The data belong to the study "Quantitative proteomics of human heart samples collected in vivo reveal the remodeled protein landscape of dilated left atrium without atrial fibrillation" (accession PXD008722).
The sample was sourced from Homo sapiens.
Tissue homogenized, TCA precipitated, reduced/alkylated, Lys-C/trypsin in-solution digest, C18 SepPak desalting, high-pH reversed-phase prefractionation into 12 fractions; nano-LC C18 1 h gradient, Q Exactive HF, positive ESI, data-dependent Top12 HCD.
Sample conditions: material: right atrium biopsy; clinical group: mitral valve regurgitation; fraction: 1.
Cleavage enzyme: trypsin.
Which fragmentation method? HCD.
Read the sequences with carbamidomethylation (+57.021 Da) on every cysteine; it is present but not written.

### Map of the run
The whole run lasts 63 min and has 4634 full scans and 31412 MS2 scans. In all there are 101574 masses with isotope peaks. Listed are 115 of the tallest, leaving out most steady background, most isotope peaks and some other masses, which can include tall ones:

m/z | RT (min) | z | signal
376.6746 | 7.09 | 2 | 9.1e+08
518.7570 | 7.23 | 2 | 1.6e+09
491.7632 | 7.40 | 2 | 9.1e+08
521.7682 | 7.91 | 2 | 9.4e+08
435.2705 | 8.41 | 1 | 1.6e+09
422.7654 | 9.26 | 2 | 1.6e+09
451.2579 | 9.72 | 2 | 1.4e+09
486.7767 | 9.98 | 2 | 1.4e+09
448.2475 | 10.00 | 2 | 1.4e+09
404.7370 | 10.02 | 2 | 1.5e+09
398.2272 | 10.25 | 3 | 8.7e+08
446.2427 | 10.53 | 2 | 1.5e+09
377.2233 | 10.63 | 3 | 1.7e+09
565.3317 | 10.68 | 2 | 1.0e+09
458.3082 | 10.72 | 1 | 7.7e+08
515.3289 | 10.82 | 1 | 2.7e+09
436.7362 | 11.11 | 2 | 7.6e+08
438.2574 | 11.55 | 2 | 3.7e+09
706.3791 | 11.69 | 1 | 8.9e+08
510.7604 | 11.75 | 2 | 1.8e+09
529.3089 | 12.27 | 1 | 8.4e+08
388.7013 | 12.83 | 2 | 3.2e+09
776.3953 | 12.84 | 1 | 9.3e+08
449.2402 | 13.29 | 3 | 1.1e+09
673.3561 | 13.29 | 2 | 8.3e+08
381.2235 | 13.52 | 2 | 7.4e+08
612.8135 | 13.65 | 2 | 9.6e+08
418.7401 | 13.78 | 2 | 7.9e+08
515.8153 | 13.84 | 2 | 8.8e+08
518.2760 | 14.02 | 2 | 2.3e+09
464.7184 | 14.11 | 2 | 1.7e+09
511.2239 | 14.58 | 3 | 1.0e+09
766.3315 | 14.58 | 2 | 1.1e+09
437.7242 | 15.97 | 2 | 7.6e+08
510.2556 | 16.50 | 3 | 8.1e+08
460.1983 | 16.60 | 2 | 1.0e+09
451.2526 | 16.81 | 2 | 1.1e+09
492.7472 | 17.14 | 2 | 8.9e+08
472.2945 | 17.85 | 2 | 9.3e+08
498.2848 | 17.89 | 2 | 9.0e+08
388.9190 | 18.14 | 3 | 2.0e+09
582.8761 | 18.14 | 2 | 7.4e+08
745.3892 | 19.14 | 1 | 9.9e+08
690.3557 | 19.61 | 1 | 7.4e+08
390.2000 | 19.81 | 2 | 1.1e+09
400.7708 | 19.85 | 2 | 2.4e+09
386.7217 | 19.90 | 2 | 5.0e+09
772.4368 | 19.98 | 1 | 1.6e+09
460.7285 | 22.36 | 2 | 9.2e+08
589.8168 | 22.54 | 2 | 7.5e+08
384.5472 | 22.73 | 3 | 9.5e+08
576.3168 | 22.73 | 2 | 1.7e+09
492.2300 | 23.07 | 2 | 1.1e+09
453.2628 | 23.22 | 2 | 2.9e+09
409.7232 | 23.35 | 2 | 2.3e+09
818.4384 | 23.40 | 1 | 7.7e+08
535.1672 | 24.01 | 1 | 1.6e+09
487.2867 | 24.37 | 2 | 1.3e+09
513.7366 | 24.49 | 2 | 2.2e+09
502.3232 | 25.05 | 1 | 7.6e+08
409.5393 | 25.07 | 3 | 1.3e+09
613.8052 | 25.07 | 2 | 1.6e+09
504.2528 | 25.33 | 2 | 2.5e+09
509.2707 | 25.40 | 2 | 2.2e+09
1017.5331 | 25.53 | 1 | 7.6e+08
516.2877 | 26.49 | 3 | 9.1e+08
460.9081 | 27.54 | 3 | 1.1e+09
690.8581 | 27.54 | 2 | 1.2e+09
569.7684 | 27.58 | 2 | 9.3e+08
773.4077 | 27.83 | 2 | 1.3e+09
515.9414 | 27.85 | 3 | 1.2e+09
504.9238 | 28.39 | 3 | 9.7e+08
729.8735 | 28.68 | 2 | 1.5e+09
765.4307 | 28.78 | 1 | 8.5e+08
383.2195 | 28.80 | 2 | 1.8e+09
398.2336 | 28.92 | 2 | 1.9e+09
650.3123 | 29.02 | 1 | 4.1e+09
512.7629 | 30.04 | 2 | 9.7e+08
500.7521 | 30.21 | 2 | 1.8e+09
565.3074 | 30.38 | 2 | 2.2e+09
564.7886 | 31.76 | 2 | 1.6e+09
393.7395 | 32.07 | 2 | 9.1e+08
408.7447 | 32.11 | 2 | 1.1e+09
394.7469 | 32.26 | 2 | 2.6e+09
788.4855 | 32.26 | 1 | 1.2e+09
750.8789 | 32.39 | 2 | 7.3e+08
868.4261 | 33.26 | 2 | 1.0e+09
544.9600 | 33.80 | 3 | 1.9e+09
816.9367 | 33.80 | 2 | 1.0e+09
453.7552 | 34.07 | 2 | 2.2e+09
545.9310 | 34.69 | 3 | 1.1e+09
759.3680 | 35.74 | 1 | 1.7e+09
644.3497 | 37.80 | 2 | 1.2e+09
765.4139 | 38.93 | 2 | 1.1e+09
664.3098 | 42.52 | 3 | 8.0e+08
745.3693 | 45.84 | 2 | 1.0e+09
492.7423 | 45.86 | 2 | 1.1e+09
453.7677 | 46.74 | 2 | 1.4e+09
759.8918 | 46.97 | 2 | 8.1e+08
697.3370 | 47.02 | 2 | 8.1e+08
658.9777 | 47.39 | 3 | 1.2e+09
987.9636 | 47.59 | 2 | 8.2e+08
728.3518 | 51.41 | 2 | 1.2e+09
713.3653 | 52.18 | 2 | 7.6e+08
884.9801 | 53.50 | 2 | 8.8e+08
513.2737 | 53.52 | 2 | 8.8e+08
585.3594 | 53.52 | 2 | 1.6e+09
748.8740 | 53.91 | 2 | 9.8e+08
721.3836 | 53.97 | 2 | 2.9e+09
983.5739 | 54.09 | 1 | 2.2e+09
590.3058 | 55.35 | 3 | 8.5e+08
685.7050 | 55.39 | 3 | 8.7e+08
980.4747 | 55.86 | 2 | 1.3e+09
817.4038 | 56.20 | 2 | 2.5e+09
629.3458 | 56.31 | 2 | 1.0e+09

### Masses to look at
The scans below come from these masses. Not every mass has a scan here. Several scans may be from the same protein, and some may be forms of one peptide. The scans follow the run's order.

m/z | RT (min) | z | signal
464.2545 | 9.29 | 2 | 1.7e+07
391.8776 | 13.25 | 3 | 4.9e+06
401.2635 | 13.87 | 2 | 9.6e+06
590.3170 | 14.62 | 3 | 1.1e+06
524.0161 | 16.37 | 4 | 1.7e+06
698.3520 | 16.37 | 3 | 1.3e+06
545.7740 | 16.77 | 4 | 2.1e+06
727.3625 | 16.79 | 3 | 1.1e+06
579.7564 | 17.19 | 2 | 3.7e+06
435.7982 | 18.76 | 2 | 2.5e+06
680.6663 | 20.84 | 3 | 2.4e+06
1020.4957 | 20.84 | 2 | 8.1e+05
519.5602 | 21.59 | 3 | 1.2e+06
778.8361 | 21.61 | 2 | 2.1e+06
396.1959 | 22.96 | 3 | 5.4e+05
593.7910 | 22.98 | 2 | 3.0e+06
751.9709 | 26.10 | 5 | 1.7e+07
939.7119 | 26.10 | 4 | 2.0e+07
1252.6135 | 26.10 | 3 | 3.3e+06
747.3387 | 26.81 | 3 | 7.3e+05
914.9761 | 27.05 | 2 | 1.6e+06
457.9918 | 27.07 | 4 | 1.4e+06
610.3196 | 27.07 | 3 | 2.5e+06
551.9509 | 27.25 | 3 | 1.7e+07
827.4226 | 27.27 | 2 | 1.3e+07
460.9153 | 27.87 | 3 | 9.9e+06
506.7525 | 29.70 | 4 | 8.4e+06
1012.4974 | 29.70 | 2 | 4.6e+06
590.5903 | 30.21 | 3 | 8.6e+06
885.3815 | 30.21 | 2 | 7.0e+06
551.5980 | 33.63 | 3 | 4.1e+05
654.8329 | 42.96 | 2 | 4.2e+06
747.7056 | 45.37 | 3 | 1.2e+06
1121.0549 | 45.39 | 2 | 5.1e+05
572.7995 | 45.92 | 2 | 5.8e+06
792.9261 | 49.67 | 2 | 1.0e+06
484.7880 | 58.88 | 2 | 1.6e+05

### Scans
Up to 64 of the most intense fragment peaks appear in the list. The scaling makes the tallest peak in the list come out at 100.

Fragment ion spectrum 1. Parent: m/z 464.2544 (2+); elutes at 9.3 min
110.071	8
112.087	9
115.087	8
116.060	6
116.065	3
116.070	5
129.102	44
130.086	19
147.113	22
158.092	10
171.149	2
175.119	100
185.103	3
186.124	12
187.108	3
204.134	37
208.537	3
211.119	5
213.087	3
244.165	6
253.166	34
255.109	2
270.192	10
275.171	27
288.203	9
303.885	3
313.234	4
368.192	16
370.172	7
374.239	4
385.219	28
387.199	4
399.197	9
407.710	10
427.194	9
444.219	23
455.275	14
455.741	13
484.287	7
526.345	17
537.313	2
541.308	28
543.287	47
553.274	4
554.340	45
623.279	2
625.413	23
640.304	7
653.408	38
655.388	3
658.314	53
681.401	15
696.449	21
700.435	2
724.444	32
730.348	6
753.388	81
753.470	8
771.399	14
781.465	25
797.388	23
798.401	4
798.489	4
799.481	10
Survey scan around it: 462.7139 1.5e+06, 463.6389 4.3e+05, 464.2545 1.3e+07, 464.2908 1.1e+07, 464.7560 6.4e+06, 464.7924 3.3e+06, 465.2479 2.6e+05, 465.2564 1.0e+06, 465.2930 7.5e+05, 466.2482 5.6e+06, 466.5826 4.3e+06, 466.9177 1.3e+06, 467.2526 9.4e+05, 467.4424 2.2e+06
Peak identities:
ion	m/z
imm R-NH3	112.087
y1-NH3+	158.092
y1+	175.119
internal-PD	213.087
b2-NH3+	253.166
b2+	270.192
b3-NH3+	368.192
y3-NH3+	370.172
b3+	385.219
y3+	387.199
y7-NH3++	399.197
y7++	407.710
y4-NH3+	427.194
y4+	444.219
prec-NH3++	455.741
b4+	484.287
b5+	541.308
y5+	543.287
y6-H2O+	640.304
y6+	658.314
b7+	753.388
y7-NH3+	797.388
Possible sequences:
1. IRDVGPDR (confidence 99%)
Protein: ATP synthase subunit s, mitochondrial (DMAC2L, Q99766)
Probably co-isolated: ARVQVVAGK (2+), giving y1+ 147.113, y2+ 204.134, y3+ 275.171, y4+ 374.239, b4+ 455.275, b5+ 554.340, b6+ 653.408, y7+ 700.435, b7+ 724.444, b8+ 781.465

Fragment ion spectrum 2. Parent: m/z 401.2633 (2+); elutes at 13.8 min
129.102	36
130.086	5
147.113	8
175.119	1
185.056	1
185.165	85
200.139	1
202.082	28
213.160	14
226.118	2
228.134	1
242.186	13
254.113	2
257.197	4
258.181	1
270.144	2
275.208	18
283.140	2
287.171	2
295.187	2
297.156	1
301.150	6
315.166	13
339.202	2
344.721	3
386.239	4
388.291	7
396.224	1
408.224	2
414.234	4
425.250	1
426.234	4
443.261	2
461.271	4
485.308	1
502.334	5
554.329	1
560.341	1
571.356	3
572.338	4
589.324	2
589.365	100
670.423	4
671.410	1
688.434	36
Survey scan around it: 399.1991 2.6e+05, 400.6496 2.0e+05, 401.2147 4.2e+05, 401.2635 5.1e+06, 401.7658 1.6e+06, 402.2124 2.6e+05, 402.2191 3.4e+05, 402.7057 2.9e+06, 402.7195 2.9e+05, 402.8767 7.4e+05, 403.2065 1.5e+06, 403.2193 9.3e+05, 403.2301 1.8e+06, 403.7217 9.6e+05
Peak identities:
ion	m/z
y1-H2O+	129.102
y1-NH3+	130.086
y1+	147.113
a2+	185.165
internal-SN	202.082
b2+	213.160
y2-H2O+	242.186
internal-VSN-H2O	283.140
y5++	295.187
internal-VSN	301.150
y6++	344.721
a4+	386.239
y3+	388.291
b4-H2O+	396.224
b4+	414.234
internal-SNKL	443.261
y4-NH3+	485.308
y4+	502.334
y5-H2O+	571.356
y5-NH3+	572.338
y5+	589.365
y6-H2O+	670.423
y6-NH3+	671.410
y6+	688.434
Possible sequences:
1. LVSNKLK (confidence 55%)
2. LVSNLKK (confidence 40%)
The peaks leave doubt about the order of one residue pair.
Protein: 40-kDa huntingtin-associated protein (F8A1, P23610), if the peptide is right

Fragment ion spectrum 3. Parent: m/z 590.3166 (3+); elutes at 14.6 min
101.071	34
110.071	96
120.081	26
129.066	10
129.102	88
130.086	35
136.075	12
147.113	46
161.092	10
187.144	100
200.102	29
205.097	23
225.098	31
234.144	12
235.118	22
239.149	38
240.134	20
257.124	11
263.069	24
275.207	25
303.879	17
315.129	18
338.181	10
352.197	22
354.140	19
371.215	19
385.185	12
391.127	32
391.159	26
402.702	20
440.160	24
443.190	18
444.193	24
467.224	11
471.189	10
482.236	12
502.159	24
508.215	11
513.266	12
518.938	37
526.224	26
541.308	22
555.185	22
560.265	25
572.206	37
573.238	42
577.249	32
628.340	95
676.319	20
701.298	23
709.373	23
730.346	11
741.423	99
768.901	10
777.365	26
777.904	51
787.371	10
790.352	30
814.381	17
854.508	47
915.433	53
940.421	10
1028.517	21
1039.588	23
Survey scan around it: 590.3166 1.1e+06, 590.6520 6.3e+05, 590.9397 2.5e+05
Peak identities:
ion	m/z
imm Q	101.071
imm H	110.071
y1-H2O+	129.102
y1-NH3+	130.086
imm Y	136.075
y1+	147.113
a2+	187.144
internal-HS	225.098
y2+	275.207
internal-IHS	338.181
b3+	352.197
internal-SHE	354.140
y6++	371.215
b7-H2O++	385.185
internal-ISHE	467.224
internal-SHEK	482.236
y13+++	518.938
y4+	541.308
y5+	628.340
y12++	709.373
b6+	730.346
y6+	741.423
y13-H2O++	768.901
y13++	777.904
b7+	787.371
y7+	854.508
b8+	915.433
b9+	1028.517
y9+	1039.588
Possible sequences:
1. TIHSYQGQIISHEKK (confidence 99%)
Protein: Melanoma inhibitory activity protein 2 (MIA2, Q96PC5)

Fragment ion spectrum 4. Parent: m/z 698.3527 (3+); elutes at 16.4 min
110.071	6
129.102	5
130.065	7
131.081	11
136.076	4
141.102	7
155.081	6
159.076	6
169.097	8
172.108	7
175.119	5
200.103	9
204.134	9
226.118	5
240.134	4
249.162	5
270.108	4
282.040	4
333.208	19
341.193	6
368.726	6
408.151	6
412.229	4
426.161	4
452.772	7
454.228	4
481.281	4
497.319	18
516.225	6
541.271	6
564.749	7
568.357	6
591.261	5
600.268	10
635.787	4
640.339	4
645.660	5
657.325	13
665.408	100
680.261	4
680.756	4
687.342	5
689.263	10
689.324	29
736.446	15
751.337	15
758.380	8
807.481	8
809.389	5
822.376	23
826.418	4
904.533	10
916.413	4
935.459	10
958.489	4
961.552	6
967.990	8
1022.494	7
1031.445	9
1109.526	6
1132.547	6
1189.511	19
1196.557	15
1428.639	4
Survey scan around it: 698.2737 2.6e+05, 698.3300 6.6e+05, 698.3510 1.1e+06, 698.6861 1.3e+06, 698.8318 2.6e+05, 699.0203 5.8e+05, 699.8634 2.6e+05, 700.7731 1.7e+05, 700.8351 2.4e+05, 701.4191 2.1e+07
Peak identities:
ion	m/z
imm H	110.071
a2+	131.081
imm Y	136.076
internal-AP-CO	141.102
internal-GP	155.081
b2+	159.076
internal-AP	169.097
y1+	175.119
internal-GPA	226.118
internal-APA	240.134
y4++	249.162
y6++	333.208
y7++	368.726
y9++	452.772
y10++	481.281
y4+	497.319
y5+	568.357
y19+++	645.660
y6+	665.408
y7+	736.446
y8+	807.481
y9+	904.533
b9+	916.413
y10+	961.552
y19++	967.990
b12+	1189.511
b15+	1428.639
Possible sequences:
1. SAPATHTSYSEGPAAPAPKPR (confidence 99%)
Protein: LIM domain-binding protein 3 (LDB3, O75112)

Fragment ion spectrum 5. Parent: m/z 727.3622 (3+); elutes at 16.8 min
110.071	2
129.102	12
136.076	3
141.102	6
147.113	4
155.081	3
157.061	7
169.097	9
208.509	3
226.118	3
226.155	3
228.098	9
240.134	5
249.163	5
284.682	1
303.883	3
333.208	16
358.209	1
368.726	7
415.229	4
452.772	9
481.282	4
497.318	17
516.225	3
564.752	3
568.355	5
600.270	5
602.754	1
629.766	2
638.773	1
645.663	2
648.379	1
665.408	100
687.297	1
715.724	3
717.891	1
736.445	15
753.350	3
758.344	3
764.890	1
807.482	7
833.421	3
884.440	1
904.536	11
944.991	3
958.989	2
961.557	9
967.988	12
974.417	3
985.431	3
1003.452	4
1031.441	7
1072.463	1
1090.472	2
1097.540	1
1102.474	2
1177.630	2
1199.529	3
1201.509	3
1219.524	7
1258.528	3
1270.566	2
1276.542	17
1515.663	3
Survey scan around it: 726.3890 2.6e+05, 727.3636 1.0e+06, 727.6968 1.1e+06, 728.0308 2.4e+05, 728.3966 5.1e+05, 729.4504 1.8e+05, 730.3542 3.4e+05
Compared with scan 4, the neutral mass is about 87.03 Da heavier. Shared peaks include scan 4's y7++, y8+, y9+, y9++, y10+, y10++, y19++ and y19+++. Moved by the same mass: that scan's b9+ to 1003.452 (b10+ here), b12+ to 1276.542 (b13+ here), b15+ to 1515.663 (b16+ here).
Peak identities:
ion	m/z
imm H	110.071
imm Y	136.076
internal-AP-CO	141.102
internal-GP	155.081
b2-H2O+	157.061
internal-AP	169.097
internal-GPA	226.118
internal-PK	226.155
b3-H2O+	228.098
internal-APA	240.134
y4++	249.163
y5++	284.682
y6++	333.208
y7++	368.726
y9++	452.772
y10++	481.282
y4+	497.318
y5+	568.355
b13-H2O++	629.766
b13++	638.773
y19+++	645.663
y6-NH3+	648.379
y6+	665.408
b14++	687.297
y7+	736.445
b8+	753.350
b16++	758.344
y15++	764.890
y8+	807.482
y16++	833.421
y9+	904.536
y19-H2O++	958.989
y10+	961.557
y19++	967.988
b10-H2O+	985.431
b10+	1003.452
b11-H2O+	1072.463
b11+	1090.472
y12+	1177.630
b12-H2O+	1201.509
b12+	1219.524
b13-H2O+	1258.528
b13+	1276.542
b16+	1515.663
Possible sequences:
1. SSAPATHTSYSEGPAAPAPKPR (confidence 99%)
Protein: LIM domain-binding protein 3 (LDB3, O75112)

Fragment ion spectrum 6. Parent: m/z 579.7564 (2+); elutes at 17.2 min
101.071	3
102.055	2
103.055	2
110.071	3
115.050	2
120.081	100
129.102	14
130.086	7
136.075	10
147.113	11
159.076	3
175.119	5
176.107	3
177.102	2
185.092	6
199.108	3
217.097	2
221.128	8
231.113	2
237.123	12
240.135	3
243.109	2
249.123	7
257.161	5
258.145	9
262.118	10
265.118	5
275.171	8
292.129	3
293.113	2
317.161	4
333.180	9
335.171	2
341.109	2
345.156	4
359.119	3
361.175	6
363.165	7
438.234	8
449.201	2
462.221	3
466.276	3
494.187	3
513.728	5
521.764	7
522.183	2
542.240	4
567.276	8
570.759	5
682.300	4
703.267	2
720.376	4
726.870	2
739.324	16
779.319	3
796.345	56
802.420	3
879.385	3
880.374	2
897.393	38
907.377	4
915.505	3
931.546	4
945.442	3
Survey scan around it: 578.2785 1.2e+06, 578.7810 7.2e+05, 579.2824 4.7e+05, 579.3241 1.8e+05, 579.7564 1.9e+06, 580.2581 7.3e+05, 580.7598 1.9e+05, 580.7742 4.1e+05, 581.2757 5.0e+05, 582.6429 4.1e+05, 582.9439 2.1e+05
Peak identities:
ion	m/z
imm Q	101.071
imm E	102.055
b2+	115.050
imm F	120.081
y1-H2O+	129.102
y1-NH3+	130.086
imm Y	136.075
y1+	147.113
internal-TG	159.076
internal-FT-CO	221.128
internal-FT-H2O	231.113
internal-FT	249.123
y2-H2O+	257.161
y2-NH3+	258.145
b3+	262.118
internal-EY-CO	265.118
y2+	275.171
internal-YQ	292.129
internal-EY	293.113
a4+	335.171
b4-H2O+	345.156
internal-GGDE	359.119
b4+	363.165
y3+	438.234
y8++	449.201
y9-H2O++	513.728
y10-H2O++	542.240
y4+	567.276
y5+	682.300
b8-H2O+	703.267
y6+	739.324
y7-NH3+	779.319
y7+	796.345
y8-H2O+	879.385
y8-NH3+	880.374
y8+	897.393
Possible sequences:
1. GGFTGGDEYQK (confidence 99%)
Protein: Indolethylamine N-methyltransferase (INMT, O95050)

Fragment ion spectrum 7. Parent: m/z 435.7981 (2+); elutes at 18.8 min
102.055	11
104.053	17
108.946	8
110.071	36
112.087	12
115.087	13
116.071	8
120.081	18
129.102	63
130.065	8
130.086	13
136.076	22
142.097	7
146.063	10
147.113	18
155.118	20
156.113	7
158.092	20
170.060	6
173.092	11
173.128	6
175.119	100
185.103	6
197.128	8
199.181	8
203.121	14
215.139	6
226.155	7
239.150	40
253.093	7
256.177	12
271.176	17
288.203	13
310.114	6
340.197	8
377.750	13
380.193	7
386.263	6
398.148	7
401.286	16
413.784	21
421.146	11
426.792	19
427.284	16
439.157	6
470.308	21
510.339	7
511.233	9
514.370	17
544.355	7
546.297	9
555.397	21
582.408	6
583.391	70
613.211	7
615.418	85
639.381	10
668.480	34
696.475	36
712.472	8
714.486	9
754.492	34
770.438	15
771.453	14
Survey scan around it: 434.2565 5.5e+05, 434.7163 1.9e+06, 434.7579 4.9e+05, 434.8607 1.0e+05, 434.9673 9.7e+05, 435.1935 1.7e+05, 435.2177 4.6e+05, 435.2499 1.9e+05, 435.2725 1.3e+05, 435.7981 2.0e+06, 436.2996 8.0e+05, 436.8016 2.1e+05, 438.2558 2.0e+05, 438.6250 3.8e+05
Peak identities:
ion	m/z
imm R-NH3	112.087
y1-NH3+	158.092
y1+	175.119
internal-TI-H2O	197.128
internal-TI	215.139
b2-NH3+	239.150
b2+	256.177
y2-NH3+	271.176
y2+	288.203
b3-NH3+	340.197
y6-NH3++	377.750
y6++	386.263
y3+	401.286
prec-H2O++	426.792
prec-NH3++	427.284
b4+	470.308
y4+	514.370
a5+	555.397
b5+	583.391
y5+	615.418
a6+	668.480
b6+	696.475
y6-NH3+	754.492
Possible sequences:
1. VRTIIIR (confidence 99%)
Protein: Methylglutaconyl-CoA hydratase, mitochondrial (AUH, Q13825)

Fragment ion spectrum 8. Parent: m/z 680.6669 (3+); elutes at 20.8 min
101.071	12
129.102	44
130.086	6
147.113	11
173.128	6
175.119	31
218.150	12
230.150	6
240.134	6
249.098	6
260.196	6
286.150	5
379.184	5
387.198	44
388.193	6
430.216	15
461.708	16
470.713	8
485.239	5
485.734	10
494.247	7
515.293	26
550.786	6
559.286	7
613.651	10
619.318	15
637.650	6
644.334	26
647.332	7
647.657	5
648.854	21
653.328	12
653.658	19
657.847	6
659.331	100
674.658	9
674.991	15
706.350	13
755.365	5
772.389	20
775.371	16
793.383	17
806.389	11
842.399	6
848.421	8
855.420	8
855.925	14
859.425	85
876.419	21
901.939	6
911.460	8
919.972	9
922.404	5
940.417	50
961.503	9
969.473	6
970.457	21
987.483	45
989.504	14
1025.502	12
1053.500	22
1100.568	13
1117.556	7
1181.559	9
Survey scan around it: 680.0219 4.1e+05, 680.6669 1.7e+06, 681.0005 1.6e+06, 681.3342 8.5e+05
Peak identities:
ion	m/z
imm Q	101.071
y1+	175.119
b2+	286.150
y3+	387.198
b7-H2O++	388.193
y7++	430.216
b8-H2O++	461.708
b8++	470.713
y8-H2O++	485.239
y8-NH3++	485.734
y8++	494.247
y4+	515.293
y9++	550.786
b5+	619.318
y16+++	637.650
y5+	644.334
prec-CH4SO+++	659.331
prec-H2O+++	674.658
prec-NH3+++	674.991
b6+	706.350
y6-NH3+	755.365
y6+	772.389
b7-H2O+	775.371
b7+	793.383
y7-NH3+	842.399
y7+	859.425
b8-CH4SO+	876.419
b8-H2O+	922.404
b8+	940.417
y8-H2O+	969.473
y8-NH3+	970.457
y8+	987.483
b9-CH4SO+	989.504
a9+	1025.502
b9+	1053.500
y9+	1100.568
b10-CH4SO+	1117.556
b10+	1181.559
Possible sequences:
1. ERYGISSM(+15.99)IQSQEKPDR (confidence 99%)
Protein: Aspartate--tRNA ligase, cytoplasmic (DARS1, P14868)

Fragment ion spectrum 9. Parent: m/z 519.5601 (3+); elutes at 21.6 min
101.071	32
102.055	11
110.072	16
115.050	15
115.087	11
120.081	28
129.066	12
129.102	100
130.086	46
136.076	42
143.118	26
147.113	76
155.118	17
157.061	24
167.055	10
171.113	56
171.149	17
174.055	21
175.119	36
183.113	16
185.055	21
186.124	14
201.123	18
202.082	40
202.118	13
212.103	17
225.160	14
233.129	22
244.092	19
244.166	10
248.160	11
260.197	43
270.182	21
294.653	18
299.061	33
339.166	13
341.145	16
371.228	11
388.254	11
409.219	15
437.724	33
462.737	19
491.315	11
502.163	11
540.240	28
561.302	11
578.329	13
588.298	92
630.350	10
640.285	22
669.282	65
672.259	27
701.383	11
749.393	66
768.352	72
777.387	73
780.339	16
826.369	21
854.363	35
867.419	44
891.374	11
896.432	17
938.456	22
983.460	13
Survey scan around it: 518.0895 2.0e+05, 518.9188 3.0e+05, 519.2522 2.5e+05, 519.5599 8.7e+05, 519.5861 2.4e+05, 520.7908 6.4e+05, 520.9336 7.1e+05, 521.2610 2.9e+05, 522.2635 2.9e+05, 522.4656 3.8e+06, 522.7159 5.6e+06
Peak identities:
ion	m/z
imm Q	101.071
imm E	102.055
y1-H2O+	129.102
y1-NH3+	130.086
y1+	147.113
b2-NH3+	185.055
b2+	202.082
y2+	260.197
y3-NH3+	371.228
y3+	388.254
y4-NH3+	561.302
y4+	578.329
y6+	749.393
y7+	896.432
y8+	983.460
Possible sequences:
1. SNEDQSM(+15.99)GNW(+3.99)QIK (confidence 90%)
Protein: Prelamin-A/C (LMNA, P02545)

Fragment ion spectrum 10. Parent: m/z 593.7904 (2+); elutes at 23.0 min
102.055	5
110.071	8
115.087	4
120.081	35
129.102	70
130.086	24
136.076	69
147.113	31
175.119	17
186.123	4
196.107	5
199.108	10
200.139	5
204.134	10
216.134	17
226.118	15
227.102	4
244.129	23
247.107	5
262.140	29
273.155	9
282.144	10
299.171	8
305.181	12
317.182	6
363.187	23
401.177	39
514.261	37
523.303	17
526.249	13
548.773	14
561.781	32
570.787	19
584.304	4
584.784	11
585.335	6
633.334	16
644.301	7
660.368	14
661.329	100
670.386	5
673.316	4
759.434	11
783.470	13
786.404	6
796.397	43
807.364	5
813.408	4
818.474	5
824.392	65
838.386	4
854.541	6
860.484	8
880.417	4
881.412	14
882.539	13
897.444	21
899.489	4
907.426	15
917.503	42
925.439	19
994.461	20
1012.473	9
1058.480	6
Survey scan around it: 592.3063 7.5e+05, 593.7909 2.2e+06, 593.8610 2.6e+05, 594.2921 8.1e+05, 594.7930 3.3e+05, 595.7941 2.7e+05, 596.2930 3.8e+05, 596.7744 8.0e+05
Peak identities:
ion	m/z
imm E	102.055
imm F	120.081
y1-H2O+	129.102
y1-NH3+	130.086
imm Y	136.076
y1+	147.113
y2-H2O+	244.129
y2+	262.140
y3+	363.187
b3+	401.177
b4+	514.261
y4+	526.249
prec-H2O++	584.784
a5+	633.334
b5-NH3+	644.301
b5+	661.329
y5+	673.316
y6+	786.404
a6+	796.397
b6-NH3+	807.364
b6+	824.392
a7+	897.444
b7-H2O+	907.426
b7+	925.439
Possible sequences:
1. REDIFYTS(+27.99)K (confidence 90%)
Protein: Aldo-keto reductase family 1 member C1 (AKR1C1, Q04828) (or a close relative)

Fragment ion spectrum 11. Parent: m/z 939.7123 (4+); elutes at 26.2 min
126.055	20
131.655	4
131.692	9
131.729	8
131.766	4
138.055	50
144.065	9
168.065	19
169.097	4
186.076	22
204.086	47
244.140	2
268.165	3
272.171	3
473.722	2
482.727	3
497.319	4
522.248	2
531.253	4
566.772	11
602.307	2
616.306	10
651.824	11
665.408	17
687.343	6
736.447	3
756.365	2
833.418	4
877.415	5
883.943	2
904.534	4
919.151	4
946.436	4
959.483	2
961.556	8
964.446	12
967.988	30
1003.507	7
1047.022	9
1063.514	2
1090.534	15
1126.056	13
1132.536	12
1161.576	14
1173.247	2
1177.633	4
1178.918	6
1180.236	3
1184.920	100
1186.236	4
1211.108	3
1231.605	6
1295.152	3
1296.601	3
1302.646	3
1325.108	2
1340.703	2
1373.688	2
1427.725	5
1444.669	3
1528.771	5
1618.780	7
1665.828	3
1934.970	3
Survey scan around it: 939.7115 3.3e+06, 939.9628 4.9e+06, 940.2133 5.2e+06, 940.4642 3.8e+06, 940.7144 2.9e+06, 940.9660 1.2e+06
Peak identities:
ion	m/z
HexNAc fragment oxonium	138.055
HexNAc fragment oxonium	144.065
HexNAc-2H2O oxonium	168.065
internal-PA	169.097
HexNAc-H2O oxonium	186.076
HexNAc oxonium	204.086
b2+	244.140
internal-PAV	268.165
y2+	272.171
b9-H2O++	473.722
b9++	482.727
y4+	497.319
b10-H2O++	522.248
b10++	531.253
b11++	566.772
b12++	616.306
b13++	651.824
y6+	665.408
b14++	687.343
y7+	736.447
y16++	833.418
b8+	877.415
y17++	883.943
y9+	904.534
b9-H2O+	946.436
y19-NH3++	959.483
y10+	961.556
b9+	964.446
y19++	967.988
y20++	1003.507
y21++	1047.022
b22++	1063.514
y22++	1090.534
y23++	1126.056
b11+	1132.536
y24++	1161.576
y12+	1177.633
Y0+++	1184.920
y25++	1211.108
b12+	1231.605
y27++	1295.152
b26++	1296.601
b13+	1302.646
b27++	1325.108
y13+	1340.703
b14+	1373.688
y14+	1427.725
b30++	1444.669
y15+	1528.771
b17+	1618.780
y16+	1665.828
y19+	1934.970
Possible sequences:
1. SRPQASSYSPAVAASSAPATHTSYSEGPAAPAPKPR plus O-linked sugar of composition HexNAc1 (+203.079 Da), site not determined (confidence 90%)
Protein: a variant or close relative of LIM domain-binding protein 3 (LDB3, O75112)

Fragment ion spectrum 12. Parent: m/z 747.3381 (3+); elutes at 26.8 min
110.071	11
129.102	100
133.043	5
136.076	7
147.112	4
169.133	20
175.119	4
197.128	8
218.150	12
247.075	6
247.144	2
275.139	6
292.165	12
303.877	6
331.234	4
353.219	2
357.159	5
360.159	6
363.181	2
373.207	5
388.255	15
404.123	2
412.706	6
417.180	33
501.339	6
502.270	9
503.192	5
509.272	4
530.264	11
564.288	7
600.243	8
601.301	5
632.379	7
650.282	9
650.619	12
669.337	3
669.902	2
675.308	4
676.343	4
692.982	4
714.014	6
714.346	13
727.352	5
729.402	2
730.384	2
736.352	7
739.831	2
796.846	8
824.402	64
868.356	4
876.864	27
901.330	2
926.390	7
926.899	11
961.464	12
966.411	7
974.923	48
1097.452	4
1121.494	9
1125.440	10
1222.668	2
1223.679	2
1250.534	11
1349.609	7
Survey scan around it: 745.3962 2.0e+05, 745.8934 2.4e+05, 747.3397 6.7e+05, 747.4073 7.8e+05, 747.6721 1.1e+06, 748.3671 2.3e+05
Peak identities:
ion	m/z
imm H	110.071
imm C(cam)	133.043
imm Y	136.076
internal-PV-CO	169.133
y1+	175.119
internal-PV	197.128
b2-NH3+	275.139
b2+	292.165
internal-PVC	357.159
internal-CNQ(+0.98)	404.123
y6++	412.706
internal-VCNQ(+0.98)	503.192
y4+	564.288
internal-PVCNQ(+0.98)	600.243
y15+++	650.282
y15+++ iso1	650.619
y10++	675.308
y16+++	692.982
y5+	727.352
y11++	739.831
y12++	796.846
y6+	824.402
y13-NH3++	868.356
y13++	876.864
y14++	926.390
y14++ iso1	926.899
y7+	961.464
y15-NH3++	966.411
y15++	974.923
y8+	1121.494
y9+	1250.534
y10+	1349.609
Possible sequences:
1. YKPVCNQ(+0.98)VECHPYFNQR (confidence 80%)
2. YKPVCN(+0.98)QVECHPYFNQR (confidence 20%)
The site of the modification is ambiguous.
Protein: Aldo-keto reductase family 1 member C1 (AKR1C1, Q04828) (or a close relative)

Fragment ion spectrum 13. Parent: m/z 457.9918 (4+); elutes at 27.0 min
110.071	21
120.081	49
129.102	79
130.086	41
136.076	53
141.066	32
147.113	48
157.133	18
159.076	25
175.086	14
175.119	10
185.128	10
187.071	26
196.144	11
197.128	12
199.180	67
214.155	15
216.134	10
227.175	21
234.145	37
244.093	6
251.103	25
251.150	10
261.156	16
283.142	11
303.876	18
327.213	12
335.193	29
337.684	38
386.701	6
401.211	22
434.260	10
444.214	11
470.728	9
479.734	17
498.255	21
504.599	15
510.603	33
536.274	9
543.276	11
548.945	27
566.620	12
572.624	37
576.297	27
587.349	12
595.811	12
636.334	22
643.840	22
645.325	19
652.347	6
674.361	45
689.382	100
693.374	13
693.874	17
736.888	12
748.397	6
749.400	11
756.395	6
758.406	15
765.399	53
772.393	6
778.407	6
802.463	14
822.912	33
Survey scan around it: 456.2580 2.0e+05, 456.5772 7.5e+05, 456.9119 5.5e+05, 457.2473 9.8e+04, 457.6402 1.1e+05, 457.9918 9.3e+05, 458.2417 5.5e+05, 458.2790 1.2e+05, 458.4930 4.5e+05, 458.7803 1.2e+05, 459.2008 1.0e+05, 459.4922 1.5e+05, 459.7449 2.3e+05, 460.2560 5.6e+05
Peak identities:
ion	m/z
imm F	120.081
y1-H2O+	129.102
y1-NH3+	130.086
imm Y	136.076
y1+	147.113
a2+	157.133
internal-AD-CO	159.076
b2+	185.128
internal-AD	187.071
y2-H2O+	216.134
y2+	234.145
internal-ADG	244.093
y3+	335.193
y4+	498.255
y13+++	510.603
b10++	536.274
b6+	543.276
y14+++	548.945
y15+++	572.624
y10++	643.840
y5+	645.325
y11++	693.374
y11++ iso1	693.874
y12++	736.888
y13-H2O++	756.395
y6+	758.406
y13++	765.399
y14++	822.912
Possible sequences:
1. IADGSVKREDIFYTSK (confidence 99%)
Protein: Aldo-keto reductase family 1 member C1 (AKR1C1, Q04828) (or a close relative)

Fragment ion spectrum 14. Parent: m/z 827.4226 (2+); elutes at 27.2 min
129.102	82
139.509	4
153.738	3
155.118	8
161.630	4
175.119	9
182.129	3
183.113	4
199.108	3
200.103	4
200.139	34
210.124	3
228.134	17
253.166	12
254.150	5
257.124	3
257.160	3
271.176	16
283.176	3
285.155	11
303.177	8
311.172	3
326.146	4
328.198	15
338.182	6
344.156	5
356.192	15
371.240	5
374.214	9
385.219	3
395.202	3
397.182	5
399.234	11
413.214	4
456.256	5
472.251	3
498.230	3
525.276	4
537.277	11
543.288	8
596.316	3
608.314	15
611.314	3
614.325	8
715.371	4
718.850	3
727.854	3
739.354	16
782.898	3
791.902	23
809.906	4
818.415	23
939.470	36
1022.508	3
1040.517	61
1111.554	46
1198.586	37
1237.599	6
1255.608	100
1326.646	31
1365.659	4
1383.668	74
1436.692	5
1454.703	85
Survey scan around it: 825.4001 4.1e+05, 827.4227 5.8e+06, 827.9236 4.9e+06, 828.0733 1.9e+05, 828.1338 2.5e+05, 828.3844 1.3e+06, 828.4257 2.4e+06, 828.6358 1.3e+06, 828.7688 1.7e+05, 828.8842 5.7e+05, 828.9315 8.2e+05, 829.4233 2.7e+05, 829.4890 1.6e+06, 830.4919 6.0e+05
Peak identities:
ion	m/z
y1+	175.119
b2-H2O+	182.129
b2-NH3+	183.113
internal-AGA	200.103
b2+	200.139
b3-H2O+	253.166
b3-NH3+	254.150
internal-AGAG	257.124
internal-KAG	257.160
b3+	271.176
y3+	303.177
b4-NH3+	311.172
b4+	328.198
a5+	371.240
y4+	374.214
b5+	399.234
b6+	456.256
b7-H2O+	525.276
y5+	537.277
b7+	543.288
b8-H2O+	596.316
y6+	608.314
b8+	614.325
b9+	715.371
y16-H2O++	718.850
y16++	727.854
y7+	739.354
y17-H2O++	782.898
y17++	791.902
prec-H2O++	818.415
y9+	939.470
y10-H2O+	1022.508
y10+	1040.517
y11+	1111.554
y12+	1198.586
y13-H2O+	1237.599
y13+	1255.608
y14+	1326.646
y15-H2O+	1365.659
y15+	1383.668
y16-H2O+	1436.692
y16+	1454.703
Possible sequences:
1. AKAGAGSATLSMAYAGAR (confidence 99%)
Protein: Malate dehydrogenase, mitochondrial (MDH2, P40926)

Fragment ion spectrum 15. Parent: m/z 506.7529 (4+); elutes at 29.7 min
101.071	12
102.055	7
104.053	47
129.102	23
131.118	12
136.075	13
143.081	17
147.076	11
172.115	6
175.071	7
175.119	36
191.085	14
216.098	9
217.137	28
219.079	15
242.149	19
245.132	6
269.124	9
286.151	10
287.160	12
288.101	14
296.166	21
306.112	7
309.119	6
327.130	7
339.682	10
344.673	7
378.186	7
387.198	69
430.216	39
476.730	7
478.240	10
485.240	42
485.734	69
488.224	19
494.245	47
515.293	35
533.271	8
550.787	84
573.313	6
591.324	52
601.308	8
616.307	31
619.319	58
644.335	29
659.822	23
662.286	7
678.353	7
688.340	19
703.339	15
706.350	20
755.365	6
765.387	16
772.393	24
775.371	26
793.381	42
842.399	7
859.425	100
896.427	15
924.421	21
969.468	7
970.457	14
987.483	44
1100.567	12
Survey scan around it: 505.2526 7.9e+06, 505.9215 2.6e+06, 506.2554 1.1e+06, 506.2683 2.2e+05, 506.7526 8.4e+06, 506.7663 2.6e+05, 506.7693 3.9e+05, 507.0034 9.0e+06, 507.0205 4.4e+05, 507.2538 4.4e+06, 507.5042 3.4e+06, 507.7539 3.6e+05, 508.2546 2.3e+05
Against scan 8, the neutral mass is about 16.00 Da lighter. The peaks in common include that scan's y5+, y6+, y7+, y7++, y8+, y8++, y9+ and y9++. Moved by the same mass: that scan's b8+ to 924.421.
Peak identities:
ion	m/z
imm Q	101.071
a1+	102.055
imm M	104.053
imm Y	136.075
internal-SS-CO	147.076
internal-SS	175.071
y1+	175.119
internal-SM-CO	191.085
internal-QS	216.098
internal-MI-CO	217.137
internal-SM	219.079
internal-IQ	242.149
internal-MI	245.132
b2-NH3+	269.124
b2+	286.151
internal-SSM-H2O	288.101
internal-SSM	306.112
b6-H2O++	344.673
y6-NH3++	378.186
y3+	387.198
y7++	430.216
y8-H2O++	485.240
y8-NH3++	485.734
b4-H2O+	488.224
y8++	494.245
y4+	515.293
y9++	550.787
a5+	591.324
b5-H2O+	601.308
y10++	616.307
b5+	619.319
y5+	644.335
y11++	659.822
a6+	678.353
b6-H2O+	688.340
y12++	703.339
b6+	706.350
a7+	765.387
y6+	772.393
b7-H2O+	775.371
b7+	793.381
y7-NH3+	842.399
y7+	859.425
a8+	896.427
b8+	924.421
y8-H2O+	969.468
y8-NH3+	970.457
y8+	987.483
y9+	1100.567
Possible sequences:
1. ERYGISSMIQSQEKPDR (confidence 99%)
Protein: Aspartate--tRNA ligase, cytoplasmic (DARS1, P14868)

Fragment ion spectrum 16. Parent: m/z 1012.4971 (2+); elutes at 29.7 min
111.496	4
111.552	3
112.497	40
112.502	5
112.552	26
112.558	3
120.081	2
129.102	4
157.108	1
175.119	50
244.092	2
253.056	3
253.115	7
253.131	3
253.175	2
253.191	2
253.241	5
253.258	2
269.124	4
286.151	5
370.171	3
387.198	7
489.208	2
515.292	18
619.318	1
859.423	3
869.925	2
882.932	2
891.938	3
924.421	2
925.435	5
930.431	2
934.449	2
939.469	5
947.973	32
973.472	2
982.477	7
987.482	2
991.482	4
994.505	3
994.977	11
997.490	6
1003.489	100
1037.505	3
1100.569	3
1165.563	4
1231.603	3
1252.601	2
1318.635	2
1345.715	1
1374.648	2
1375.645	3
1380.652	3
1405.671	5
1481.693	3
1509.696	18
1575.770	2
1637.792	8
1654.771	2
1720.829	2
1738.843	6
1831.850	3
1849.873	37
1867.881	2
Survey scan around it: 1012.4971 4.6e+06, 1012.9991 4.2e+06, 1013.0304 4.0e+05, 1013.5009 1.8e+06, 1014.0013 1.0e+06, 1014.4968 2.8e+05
Same neutral mass as scan 15, at another charge and at about the same time. Shared peaks include that scan's b5+, b8+, y1+, y3+, y4+, y7+, y8+ and y9+.
Peak identities:
ion	m/z
y1-H2O+	157.108
y1+	175.119
b2-NH3+	269.124
b2+	286.151
y3-NH3+	370.171
y3+	387.198
b4-NH3+	489.208
y4+	515.292
b5+	619.318
y7+	859.423
y15++	869.925
b8+	924.421
b16++	925.435
y16-NH3++	939.469
y16++	947.973
y8+	987.482
prec-H2O++	1003.489
b9+	1037.505
y9+	1100.569
b10+	1165.563
y10+	1231.603
b11+	1252.601
y11+	1318.635
b12+	1380.652
y12+	1405.671
a13+	1481.693
b13+	1509.696
y14+	1575.770
b14+	1637.792
y15-H2O+	1720.829
y15+	1738.843
b16-H2O+	1831.850
b16+	1849.873
Possible sequences:
1. ERYGISSMIQSQEKPDR (confidence 99%)
Protein: Aspartate--tRNA ligase, cytoplasmic (DARS1, P14868)

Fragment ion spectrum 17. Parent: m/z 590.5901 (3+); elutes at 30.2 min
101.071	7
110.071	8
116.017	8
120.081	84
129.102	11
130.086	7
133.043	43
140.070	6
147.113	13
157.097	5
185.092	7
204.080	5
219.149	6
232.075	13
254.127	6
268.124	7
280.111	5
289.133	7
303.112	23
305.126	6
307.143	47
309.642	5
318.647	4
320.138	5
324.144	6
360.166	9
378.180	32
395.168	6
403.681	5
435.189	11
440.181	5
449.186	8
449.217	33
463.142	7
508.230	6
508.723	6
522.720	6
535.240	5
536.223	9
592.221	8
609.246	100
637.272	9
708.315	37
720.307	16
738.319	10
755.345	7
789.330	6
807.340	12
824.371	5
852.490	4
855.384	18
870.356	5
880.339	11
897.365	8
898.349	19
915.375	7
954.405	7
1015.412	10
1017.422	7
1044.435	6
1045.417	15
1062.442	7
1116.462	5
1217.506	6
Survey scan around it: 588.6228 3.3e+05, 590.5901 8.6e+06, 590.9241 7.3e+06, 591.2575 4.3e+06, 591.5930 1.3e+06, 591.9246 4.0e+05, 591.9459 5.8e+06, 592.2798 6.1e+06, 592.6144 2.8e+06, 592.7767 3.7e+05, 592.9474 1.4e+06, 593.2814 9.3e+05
Peak identities:
ion	m/z
a1+	101.071
imm H	110.071
imm F	120.081
y1-H2O+	129.102
y1-NH3+	130.086
imm C(cam)	133.043
y1+	147.113
internal-CA-CO	204.080
internal-CA	232.075
b4-H2O++	268.124
y2-H2O+	289.133
internal-CAA	303.112
y5++	305.126
y2+	307.143
b5-H2O++	318.647
internal-WH	324.144
y3-H2O+	360.166
y3+	378.180
b7-H2O++	449.186
y4+	449.217
internal-CAAC	463.142
b8-H2O++	522.720
b4-H2O+	535.240
b4-NH3+	536.223
y5-NH3+	592.221
y5+	609.246
b5-NH3+	637.272
y6+	708.315
b6-NH3+	738.319
b6+	755.345
y7+	855.384
b7-H2O+	897.365
b7-NH3+	898.349
b7+	915.375
y8+	1015.412
b8-H2O+	1044.435
b8-NH3+	1045.417
b8+	1062.442
y9+	1116.462
y10+	1217.506
Possible sequences:
1. QTWHTTCFVCAACK (confidence 99%)
Protein: LIM domain-binding protein 3 (LDB3, O75112)

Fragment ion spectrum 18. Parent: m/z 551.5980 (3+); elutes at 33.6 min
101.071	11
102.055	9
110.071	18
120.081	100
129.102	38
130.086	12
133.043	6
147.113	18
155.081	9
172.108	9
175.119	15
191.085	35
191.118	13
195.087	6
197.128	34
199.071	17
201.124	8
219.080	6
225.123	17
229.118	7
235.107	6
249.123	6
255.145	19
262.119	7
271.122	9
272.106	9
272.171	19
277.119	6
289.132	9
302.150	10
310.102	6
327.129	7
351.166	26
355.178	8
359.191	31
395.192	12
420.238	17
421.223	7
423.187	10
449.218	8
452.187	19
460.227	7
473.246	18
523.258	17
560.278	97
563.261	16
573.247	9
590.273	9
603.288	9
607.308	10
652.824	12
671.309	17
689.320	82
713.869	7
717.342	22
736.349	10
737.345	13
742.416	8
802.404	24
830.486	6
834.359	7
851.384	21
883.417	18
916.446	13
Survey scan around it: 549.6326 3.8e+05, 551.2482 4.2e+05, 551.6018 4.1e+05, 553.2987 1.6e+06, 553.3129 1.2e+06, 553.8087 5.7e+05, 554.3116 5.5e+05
Peak identities:
ion	m/z
imm E	102.055
imm F	120.081
a1+	133.043
internal-PG	155.081
y1+	175.119
y2-NH3+	255.145
internal-FN	262.119
b2-H2O+	271.122
b2-NH3+	272.106
y2+	272.171
b2+	289.132
internal-PGF	302.150
internal-PGFF	449.218
y4+	473.246
y9-H2O++	523.258
y5+	560.278
internal-PGFFN	563.261
b5-NH3+	573.247
b5+	590.273
y6-H2O+	671.309
y6+	689.320
b6+	737.345
y7+	802.404
b7-NH3+	834.359
b7+	851.384
y8+	916.446
Possible sequences:
1. CKPGFFNLESSNPR (confidence 98%)
Protein: Laminin subunit gamma-1 (LAMC1, P11047)

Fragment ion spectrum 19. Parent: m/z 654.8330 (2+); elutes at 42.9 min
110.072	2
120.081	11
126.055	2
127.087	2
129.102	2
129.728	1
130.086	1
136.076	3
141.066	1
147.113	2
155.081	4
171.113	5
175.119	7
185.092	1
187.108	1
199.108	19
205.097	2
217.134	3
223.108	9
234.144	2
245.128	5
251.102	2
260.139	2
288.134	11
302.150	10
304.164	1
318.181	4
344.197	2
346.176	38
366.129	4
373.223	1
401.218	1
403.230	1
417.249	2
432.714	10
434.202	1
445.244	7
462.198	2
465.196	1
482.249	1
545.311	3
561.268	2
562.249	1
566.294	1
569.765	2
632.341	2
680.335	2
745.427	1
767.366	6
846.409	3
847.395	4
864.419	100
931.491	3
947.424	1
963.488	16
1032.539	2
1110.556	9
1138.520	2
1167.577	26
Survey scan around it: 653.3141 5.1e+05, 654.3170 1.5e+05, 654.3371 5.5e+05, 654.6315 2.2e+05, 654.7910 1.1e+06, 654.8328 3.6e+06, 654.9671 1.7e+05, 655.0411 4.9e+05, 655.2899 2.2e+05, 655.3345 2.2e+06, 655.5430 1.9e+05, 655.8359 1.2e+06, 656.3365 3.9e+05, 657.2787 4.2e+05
Peak identities:
ion	m/z
imm F	120.081
y1-H2O+	129.102
y1-NH3+	130.086
y1+	147.113
a2+	171.113
b2+	199.108
a3+	318.181
b3+	346.176
internal-PFK	373.223
y8++	482.249
b5+	545.311
y8+	963.488
y9+	1110.556
Possible sequences:
1. TPFKAWNDTTK (confidence 30%)
Protein: Melanoma-associated antigen D1 (MAGED1, Q9Y5V3), if the peptide is right

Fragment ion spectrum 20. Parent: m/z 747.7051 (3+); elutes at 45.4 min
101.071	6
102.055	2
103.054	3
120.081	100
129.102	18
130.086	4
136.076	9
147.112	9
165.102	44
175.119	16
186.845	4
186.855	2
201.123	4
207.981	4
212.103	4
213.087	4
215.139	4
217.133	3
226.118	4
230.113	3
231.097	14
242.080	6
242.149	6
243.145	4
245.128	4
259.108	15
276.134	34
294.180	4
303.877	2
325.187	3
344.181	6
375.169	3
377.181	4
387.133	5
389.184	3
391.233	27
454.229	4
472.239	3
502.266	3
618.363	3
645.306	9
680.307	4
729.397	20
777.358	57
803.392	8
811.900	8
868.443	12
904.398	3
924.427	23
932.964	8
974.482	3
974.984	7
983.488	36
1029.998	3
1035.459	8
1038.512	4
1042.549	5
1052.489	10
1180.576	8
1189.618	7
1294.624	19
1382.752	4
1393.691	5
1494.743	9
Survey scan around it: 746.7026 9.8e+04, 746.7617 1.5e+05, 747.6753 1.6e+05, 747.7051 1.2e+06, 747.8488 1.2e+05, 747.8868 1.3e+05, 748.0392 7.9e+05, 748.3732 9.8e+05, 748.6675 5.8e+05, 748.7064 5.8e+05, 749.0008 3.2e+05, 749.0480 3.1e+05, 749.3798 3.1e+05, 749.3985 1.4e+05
Peak identities:
ion	m/z
imm Q	101.071
imm E	102.055
imm F	120.081
y1-H2O+	129.102
y1-NH3+	130.086
y1+	147.112
internal-TV	201.123
internal-QT-H2O	212.103
internal-TE-H2O	213.087
internal-FP-CO	217.133
internal-QT	230.113
internal-TE	231.097
internal-IQ	242.149
internal-NK	243.145
internal-FP	245.128
b2-NH3+	259.108
b2+	276.134
y2+	294.180
internal-TEI	344.181
b3+	377.181
internal-PCE	387.133
y6++	389.184
y3+	391.233
internal-QTEI	472.239
y4-H2O+	502.266
y5+	680.307
y6+	777.358
y13-NH3++	803.392
y13++	811.900
y14++	868.443
y7+	924.427
y15++	932.964
y16-NH3++	974.984
y16++	983.488
y8-NH3+	1035.459
y17-H2O++	1038.512
y8+	1052.489
y9+	1180.576
b10+	1189.618
y10+	1294.624
y11+	1393.691
y12+	1494.743
Possible sequences:
1. FQTEIQTVNKQFPCEPFK (confidence 99%)
Protein: Aspartate--tRNA ligase, cytoplasmic (DARS1, P14868)

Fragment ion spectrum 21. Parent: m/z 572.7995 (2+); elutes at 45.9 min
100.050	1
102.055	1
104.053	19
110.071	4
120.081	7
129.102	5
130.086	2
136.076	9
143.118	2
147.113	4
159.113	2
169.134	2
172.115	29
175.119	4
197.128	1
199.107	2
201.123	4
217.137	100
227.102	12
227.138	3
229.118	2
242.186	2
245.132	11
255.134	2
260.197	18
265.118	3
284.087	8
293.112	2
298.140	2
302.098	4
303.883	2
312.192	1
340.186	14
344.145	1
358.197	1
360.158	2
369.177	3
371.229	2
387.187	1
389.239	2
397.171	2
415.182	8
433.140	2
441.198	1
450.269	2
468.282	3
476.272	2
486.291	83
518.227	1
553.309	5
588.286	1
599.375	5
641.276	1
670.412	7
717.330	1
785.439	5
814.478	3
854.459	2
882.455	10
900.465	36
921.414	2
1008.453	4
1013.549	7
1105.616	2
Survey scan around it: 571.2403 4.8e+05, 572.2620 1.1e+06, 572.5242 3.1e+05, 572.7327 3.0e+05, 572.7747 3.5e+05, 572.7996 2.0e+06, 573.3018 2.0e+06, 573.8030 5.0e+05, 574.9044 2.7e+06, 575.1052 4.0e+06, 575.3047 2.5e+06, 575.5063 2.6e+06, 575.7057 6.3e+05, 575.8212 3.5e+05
Peak identities:
ion	m/z
imm E	102.055
imm M	104.053
y1-H2O+	129.102
y1-NH3+	130.086
y1+	147.113
internal-PE-CO	199.107
internal-IS(+27.99)-CO	201.123
a2+	217.137
internal-PE	227.102
internal-IS(+27.99)	229.118
y2-H2O+	242.186
b2+	245.132
y2+	260.197
internal-S(+27.99)DA-H2O	284.087
internal-S(+27.99)DA	302.098
internal-IPE	340.186
internal-IS(+27.99)D	344.145
b3+	360.158
y3-H2O+	371.229
y3+	389.239
internal-IS(+27.99)DA	415.182
y4-H2O+	468.282
y4+	486.291
y5+	599.375
y6+	670.412
y7+	785.439
y8-H2O+	882.455
y8+	900.465
y9+	1013.549
Possible sequences:
1. MIS(+27.99)DAIPELK (confidence 90%)
Protein: Malate dehydrogenase, mitochondrial (MDH2, P40926)

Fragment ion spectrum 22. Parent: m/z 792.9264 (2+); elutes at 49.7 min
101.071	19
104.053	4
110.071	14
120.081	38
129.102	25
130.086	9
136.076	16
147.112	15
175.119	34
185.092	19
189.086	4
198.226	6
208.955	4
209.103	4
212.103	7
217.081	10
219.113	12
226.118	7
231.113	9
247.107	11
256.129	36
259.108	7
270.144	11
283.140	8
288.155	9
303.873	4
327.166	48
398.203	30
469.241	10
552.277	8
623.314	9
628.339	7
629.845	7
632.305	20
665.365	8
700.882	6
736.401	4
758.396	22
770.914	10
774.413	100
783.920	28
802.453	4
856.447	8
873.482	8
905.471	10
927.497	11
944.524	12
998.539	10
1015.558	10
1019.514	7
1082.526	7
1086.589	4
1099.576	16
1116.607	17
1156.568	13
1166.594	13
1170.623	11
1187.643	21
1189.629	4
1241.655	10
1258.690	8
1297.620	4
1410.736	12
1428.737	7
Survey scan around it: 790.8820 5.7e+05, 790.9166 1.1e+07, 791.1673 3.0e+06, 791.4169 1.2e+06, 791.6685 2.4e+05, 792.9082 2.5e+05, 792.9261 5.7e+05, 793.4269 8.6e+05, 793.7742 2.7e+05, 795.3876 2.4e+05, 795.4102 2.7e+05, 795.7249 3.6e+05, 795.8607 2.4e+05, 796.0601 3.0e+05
Peak identities:
ion	m/z
y1+	175.119
b2+	185.092
b3+	256.129
b4+	327.166
b5+	398.203
b6+	469.241
b7-H2O+	552.277
b8-H2O+	623.314
y13++	629.845
y14++	665.365
y15++	700.882
y16++	736.401
prec-H2O++	783.920
y7+	802.453
y8+	873.482
y9-NH3+	927.497
y9+	944.524
y10-NH3+	998.539
y10+	1015.558
y11-NH3+	1099.576
y11+	1116.607
y12-NH3+	1170.623
y12+	1187.643
y13-NH3+	1241.655
y13+	1258.690
b16+	1410.736
Possible sequences:
1. (+42.01)-AAAAAATAAAAASIRER (confidence 99%)
Protein: Sec1 family domain-containing protein 1 (SCFD1, Q8WVM8)

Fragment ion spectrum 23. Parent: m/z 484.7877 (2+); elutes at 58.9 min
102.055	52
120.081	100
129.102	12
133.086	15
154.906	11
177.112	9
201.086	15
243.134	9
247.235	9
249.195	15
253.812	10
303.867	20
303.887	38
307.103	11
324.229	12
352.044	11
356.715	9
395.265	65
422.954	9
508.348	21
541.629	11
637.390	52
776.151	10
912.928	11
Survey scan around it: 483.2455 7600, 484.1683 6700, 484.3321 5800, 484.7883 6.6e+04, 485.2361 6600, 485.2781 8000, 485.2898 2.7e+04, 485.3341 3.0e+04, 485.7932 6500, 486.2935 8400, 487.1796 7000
Peak identities: no assignments
Possible sequences: unknown

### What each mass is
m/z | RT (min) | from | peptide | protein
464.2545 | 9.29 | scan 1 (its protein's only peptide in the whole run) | IRDVGPDR | DMAC2L (rests on one peptide)
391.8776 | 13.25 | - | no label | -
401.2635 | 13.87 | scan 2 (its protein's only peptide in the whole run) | LVSNKLK (uncertain) | F8A1, if the peptide is right (rests on one peptide)
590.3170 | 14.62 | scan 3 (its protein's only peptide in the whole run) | TIHSYQGQIISHEKK | MIA2 (rests on one peptide)
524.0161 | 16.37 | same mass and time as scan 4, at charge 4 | SAPATHTSYSEGPAAPAPKPR | LDB3
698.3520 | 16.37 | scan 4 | SAPATHTSYSEGPAAPAPKPR | LDB3
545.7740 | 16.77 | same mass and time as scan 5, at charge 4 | SSAPATHTSYSEGPAAPAPKPR | LDB3
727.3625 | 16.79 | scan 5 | SSAPATHTSYSEGPAAPAPKPR | LDB3
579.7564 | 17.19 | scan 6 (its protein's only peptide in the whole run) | GGFTGGDEYQK | INMT (rests on one peptide)
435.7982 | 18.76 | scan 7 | VRTIIIR | AUH
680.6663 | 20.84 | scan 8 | ERYGISSM(+15.99)IQSQEKPDR | DARS1
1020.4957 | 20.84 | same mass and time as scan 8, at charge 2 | ERYGISSM(+15.99)IQSQEKPDR | DARS1
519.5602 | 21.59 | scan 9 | SNEDQSM(+15.99)GNW(+3.99)QIK | LMNA
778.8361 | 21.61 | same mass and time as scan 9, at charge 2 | SNEDQSM(+15.99)GNW(+3.99)QIK | LMNA
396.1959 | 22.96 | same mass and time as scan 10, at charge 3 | REDIFYTS(+27.99)K | AKR1C1 (or a close relative)
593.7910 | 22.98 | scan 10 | REDIFYTS(+27.99)K | AKR1C1 (or a close relative)
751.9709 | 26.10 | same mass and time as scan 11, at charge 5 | SRPQASSYSPAVAASSAPATHTSYSEGPAAPAPKPR + O-linked sugar of composition HexNAc1 (+203.079 Da) (site open) | a variant or close relative of LDB3
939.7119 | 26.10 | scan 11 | SRPQASSYSPAVAASSAPATHTSYSEGPAAPAPKPR + O-linked sugar of composition HexNAc1 (+203.079 Da) (site open) | a variant or close relative of LDB3
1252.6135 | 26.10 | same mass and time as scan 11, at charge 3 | SRPQASSYSPAVAASSAPATHTSYSEGPAAPAPKPR with O-linked sugar of composition HexNAc1 (+203.079 Da) (unlocalised) | a variant or close relative of LDB3
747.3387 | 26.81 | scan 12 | YKPVCNQ(+0.98)VECHPYFNQR (site uncertain) | AKR1C1 (or a close relative)
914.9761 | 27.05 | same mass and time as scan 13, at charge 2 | IADGSVKREDIFYTSK | AKR1C1 (or a close relative)
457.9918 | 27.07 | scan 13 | IADGSVKREDIFYTSK | AKR1C1 (or a close relative)
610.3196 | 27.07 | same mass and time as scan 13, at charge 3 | IADGSVKREDIFYTSK | AKR1C1 (or a close relative)
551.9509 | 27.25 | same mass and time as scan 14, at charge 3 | AKAGAGSATLSMAYAGAR | MDH2
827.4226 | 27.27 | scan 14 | AKAGAGSATLSMAYAGAR | MDH2
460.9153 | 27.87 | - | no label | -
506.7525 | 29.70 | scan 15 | ERYGISSMIQSQEKPDR | DARS1
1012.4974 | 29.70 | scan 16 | ERYGISSMIQSQEKPDR | DARS1
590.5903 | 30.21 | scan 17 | QTWHTTCFVCAACK | LDB3
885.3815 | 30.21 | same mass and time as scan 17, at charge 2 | QTWHTTCFVCAACK | LDB3
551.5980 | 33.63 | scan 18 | CKPGFFNLESSNPR | LAMC1
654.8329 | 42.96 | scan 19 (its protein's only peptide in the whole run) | TPFKAWNDTTK (only a guess) | MAGED1, if the peptide is right (rests on one peptide)
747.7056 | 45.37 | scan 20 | FQTEIQTVNKQFPCEPFK | DARS1
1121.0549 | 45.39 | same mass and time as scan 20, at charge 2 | FQTEIQTVNKQFPCEPFK | DARS1
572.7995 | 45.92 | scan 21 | MIS(+27.99)DAIPELK | MDH2
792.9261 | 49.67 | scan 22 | (+42.01)-AAAAAATAAAAASIRER | SCFD1
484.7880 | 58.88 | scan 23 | no label | -

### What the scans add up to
- Scans 4, 5, 11 and 17: 4 peptides of LIM domain-binding protein 3 (LDB3, O75112) or of its close relatives.
- Scans 8, 15, 16 and 20: 2 peptides of Aspartate--tRNA ligase, cytoplasmic (DARS1, P14868). These scans cover residues 27-43 and 321-338 of its 501 residues.
- Scans 10, 12 and 13: 3 peptides of Aldo-keto reductase family 1 member C1 (AKR1C1, Q04828). These scans cover residues 69-84 and 184-200 of its 323 residues. Each could also come from a close relative.
- Scans 14 and 21: 2 peptides of Malate dehydrogenase, mitochondrial (MDH2, P40926). These scans cover residues 240-257 and 315-324 of its 338 residues.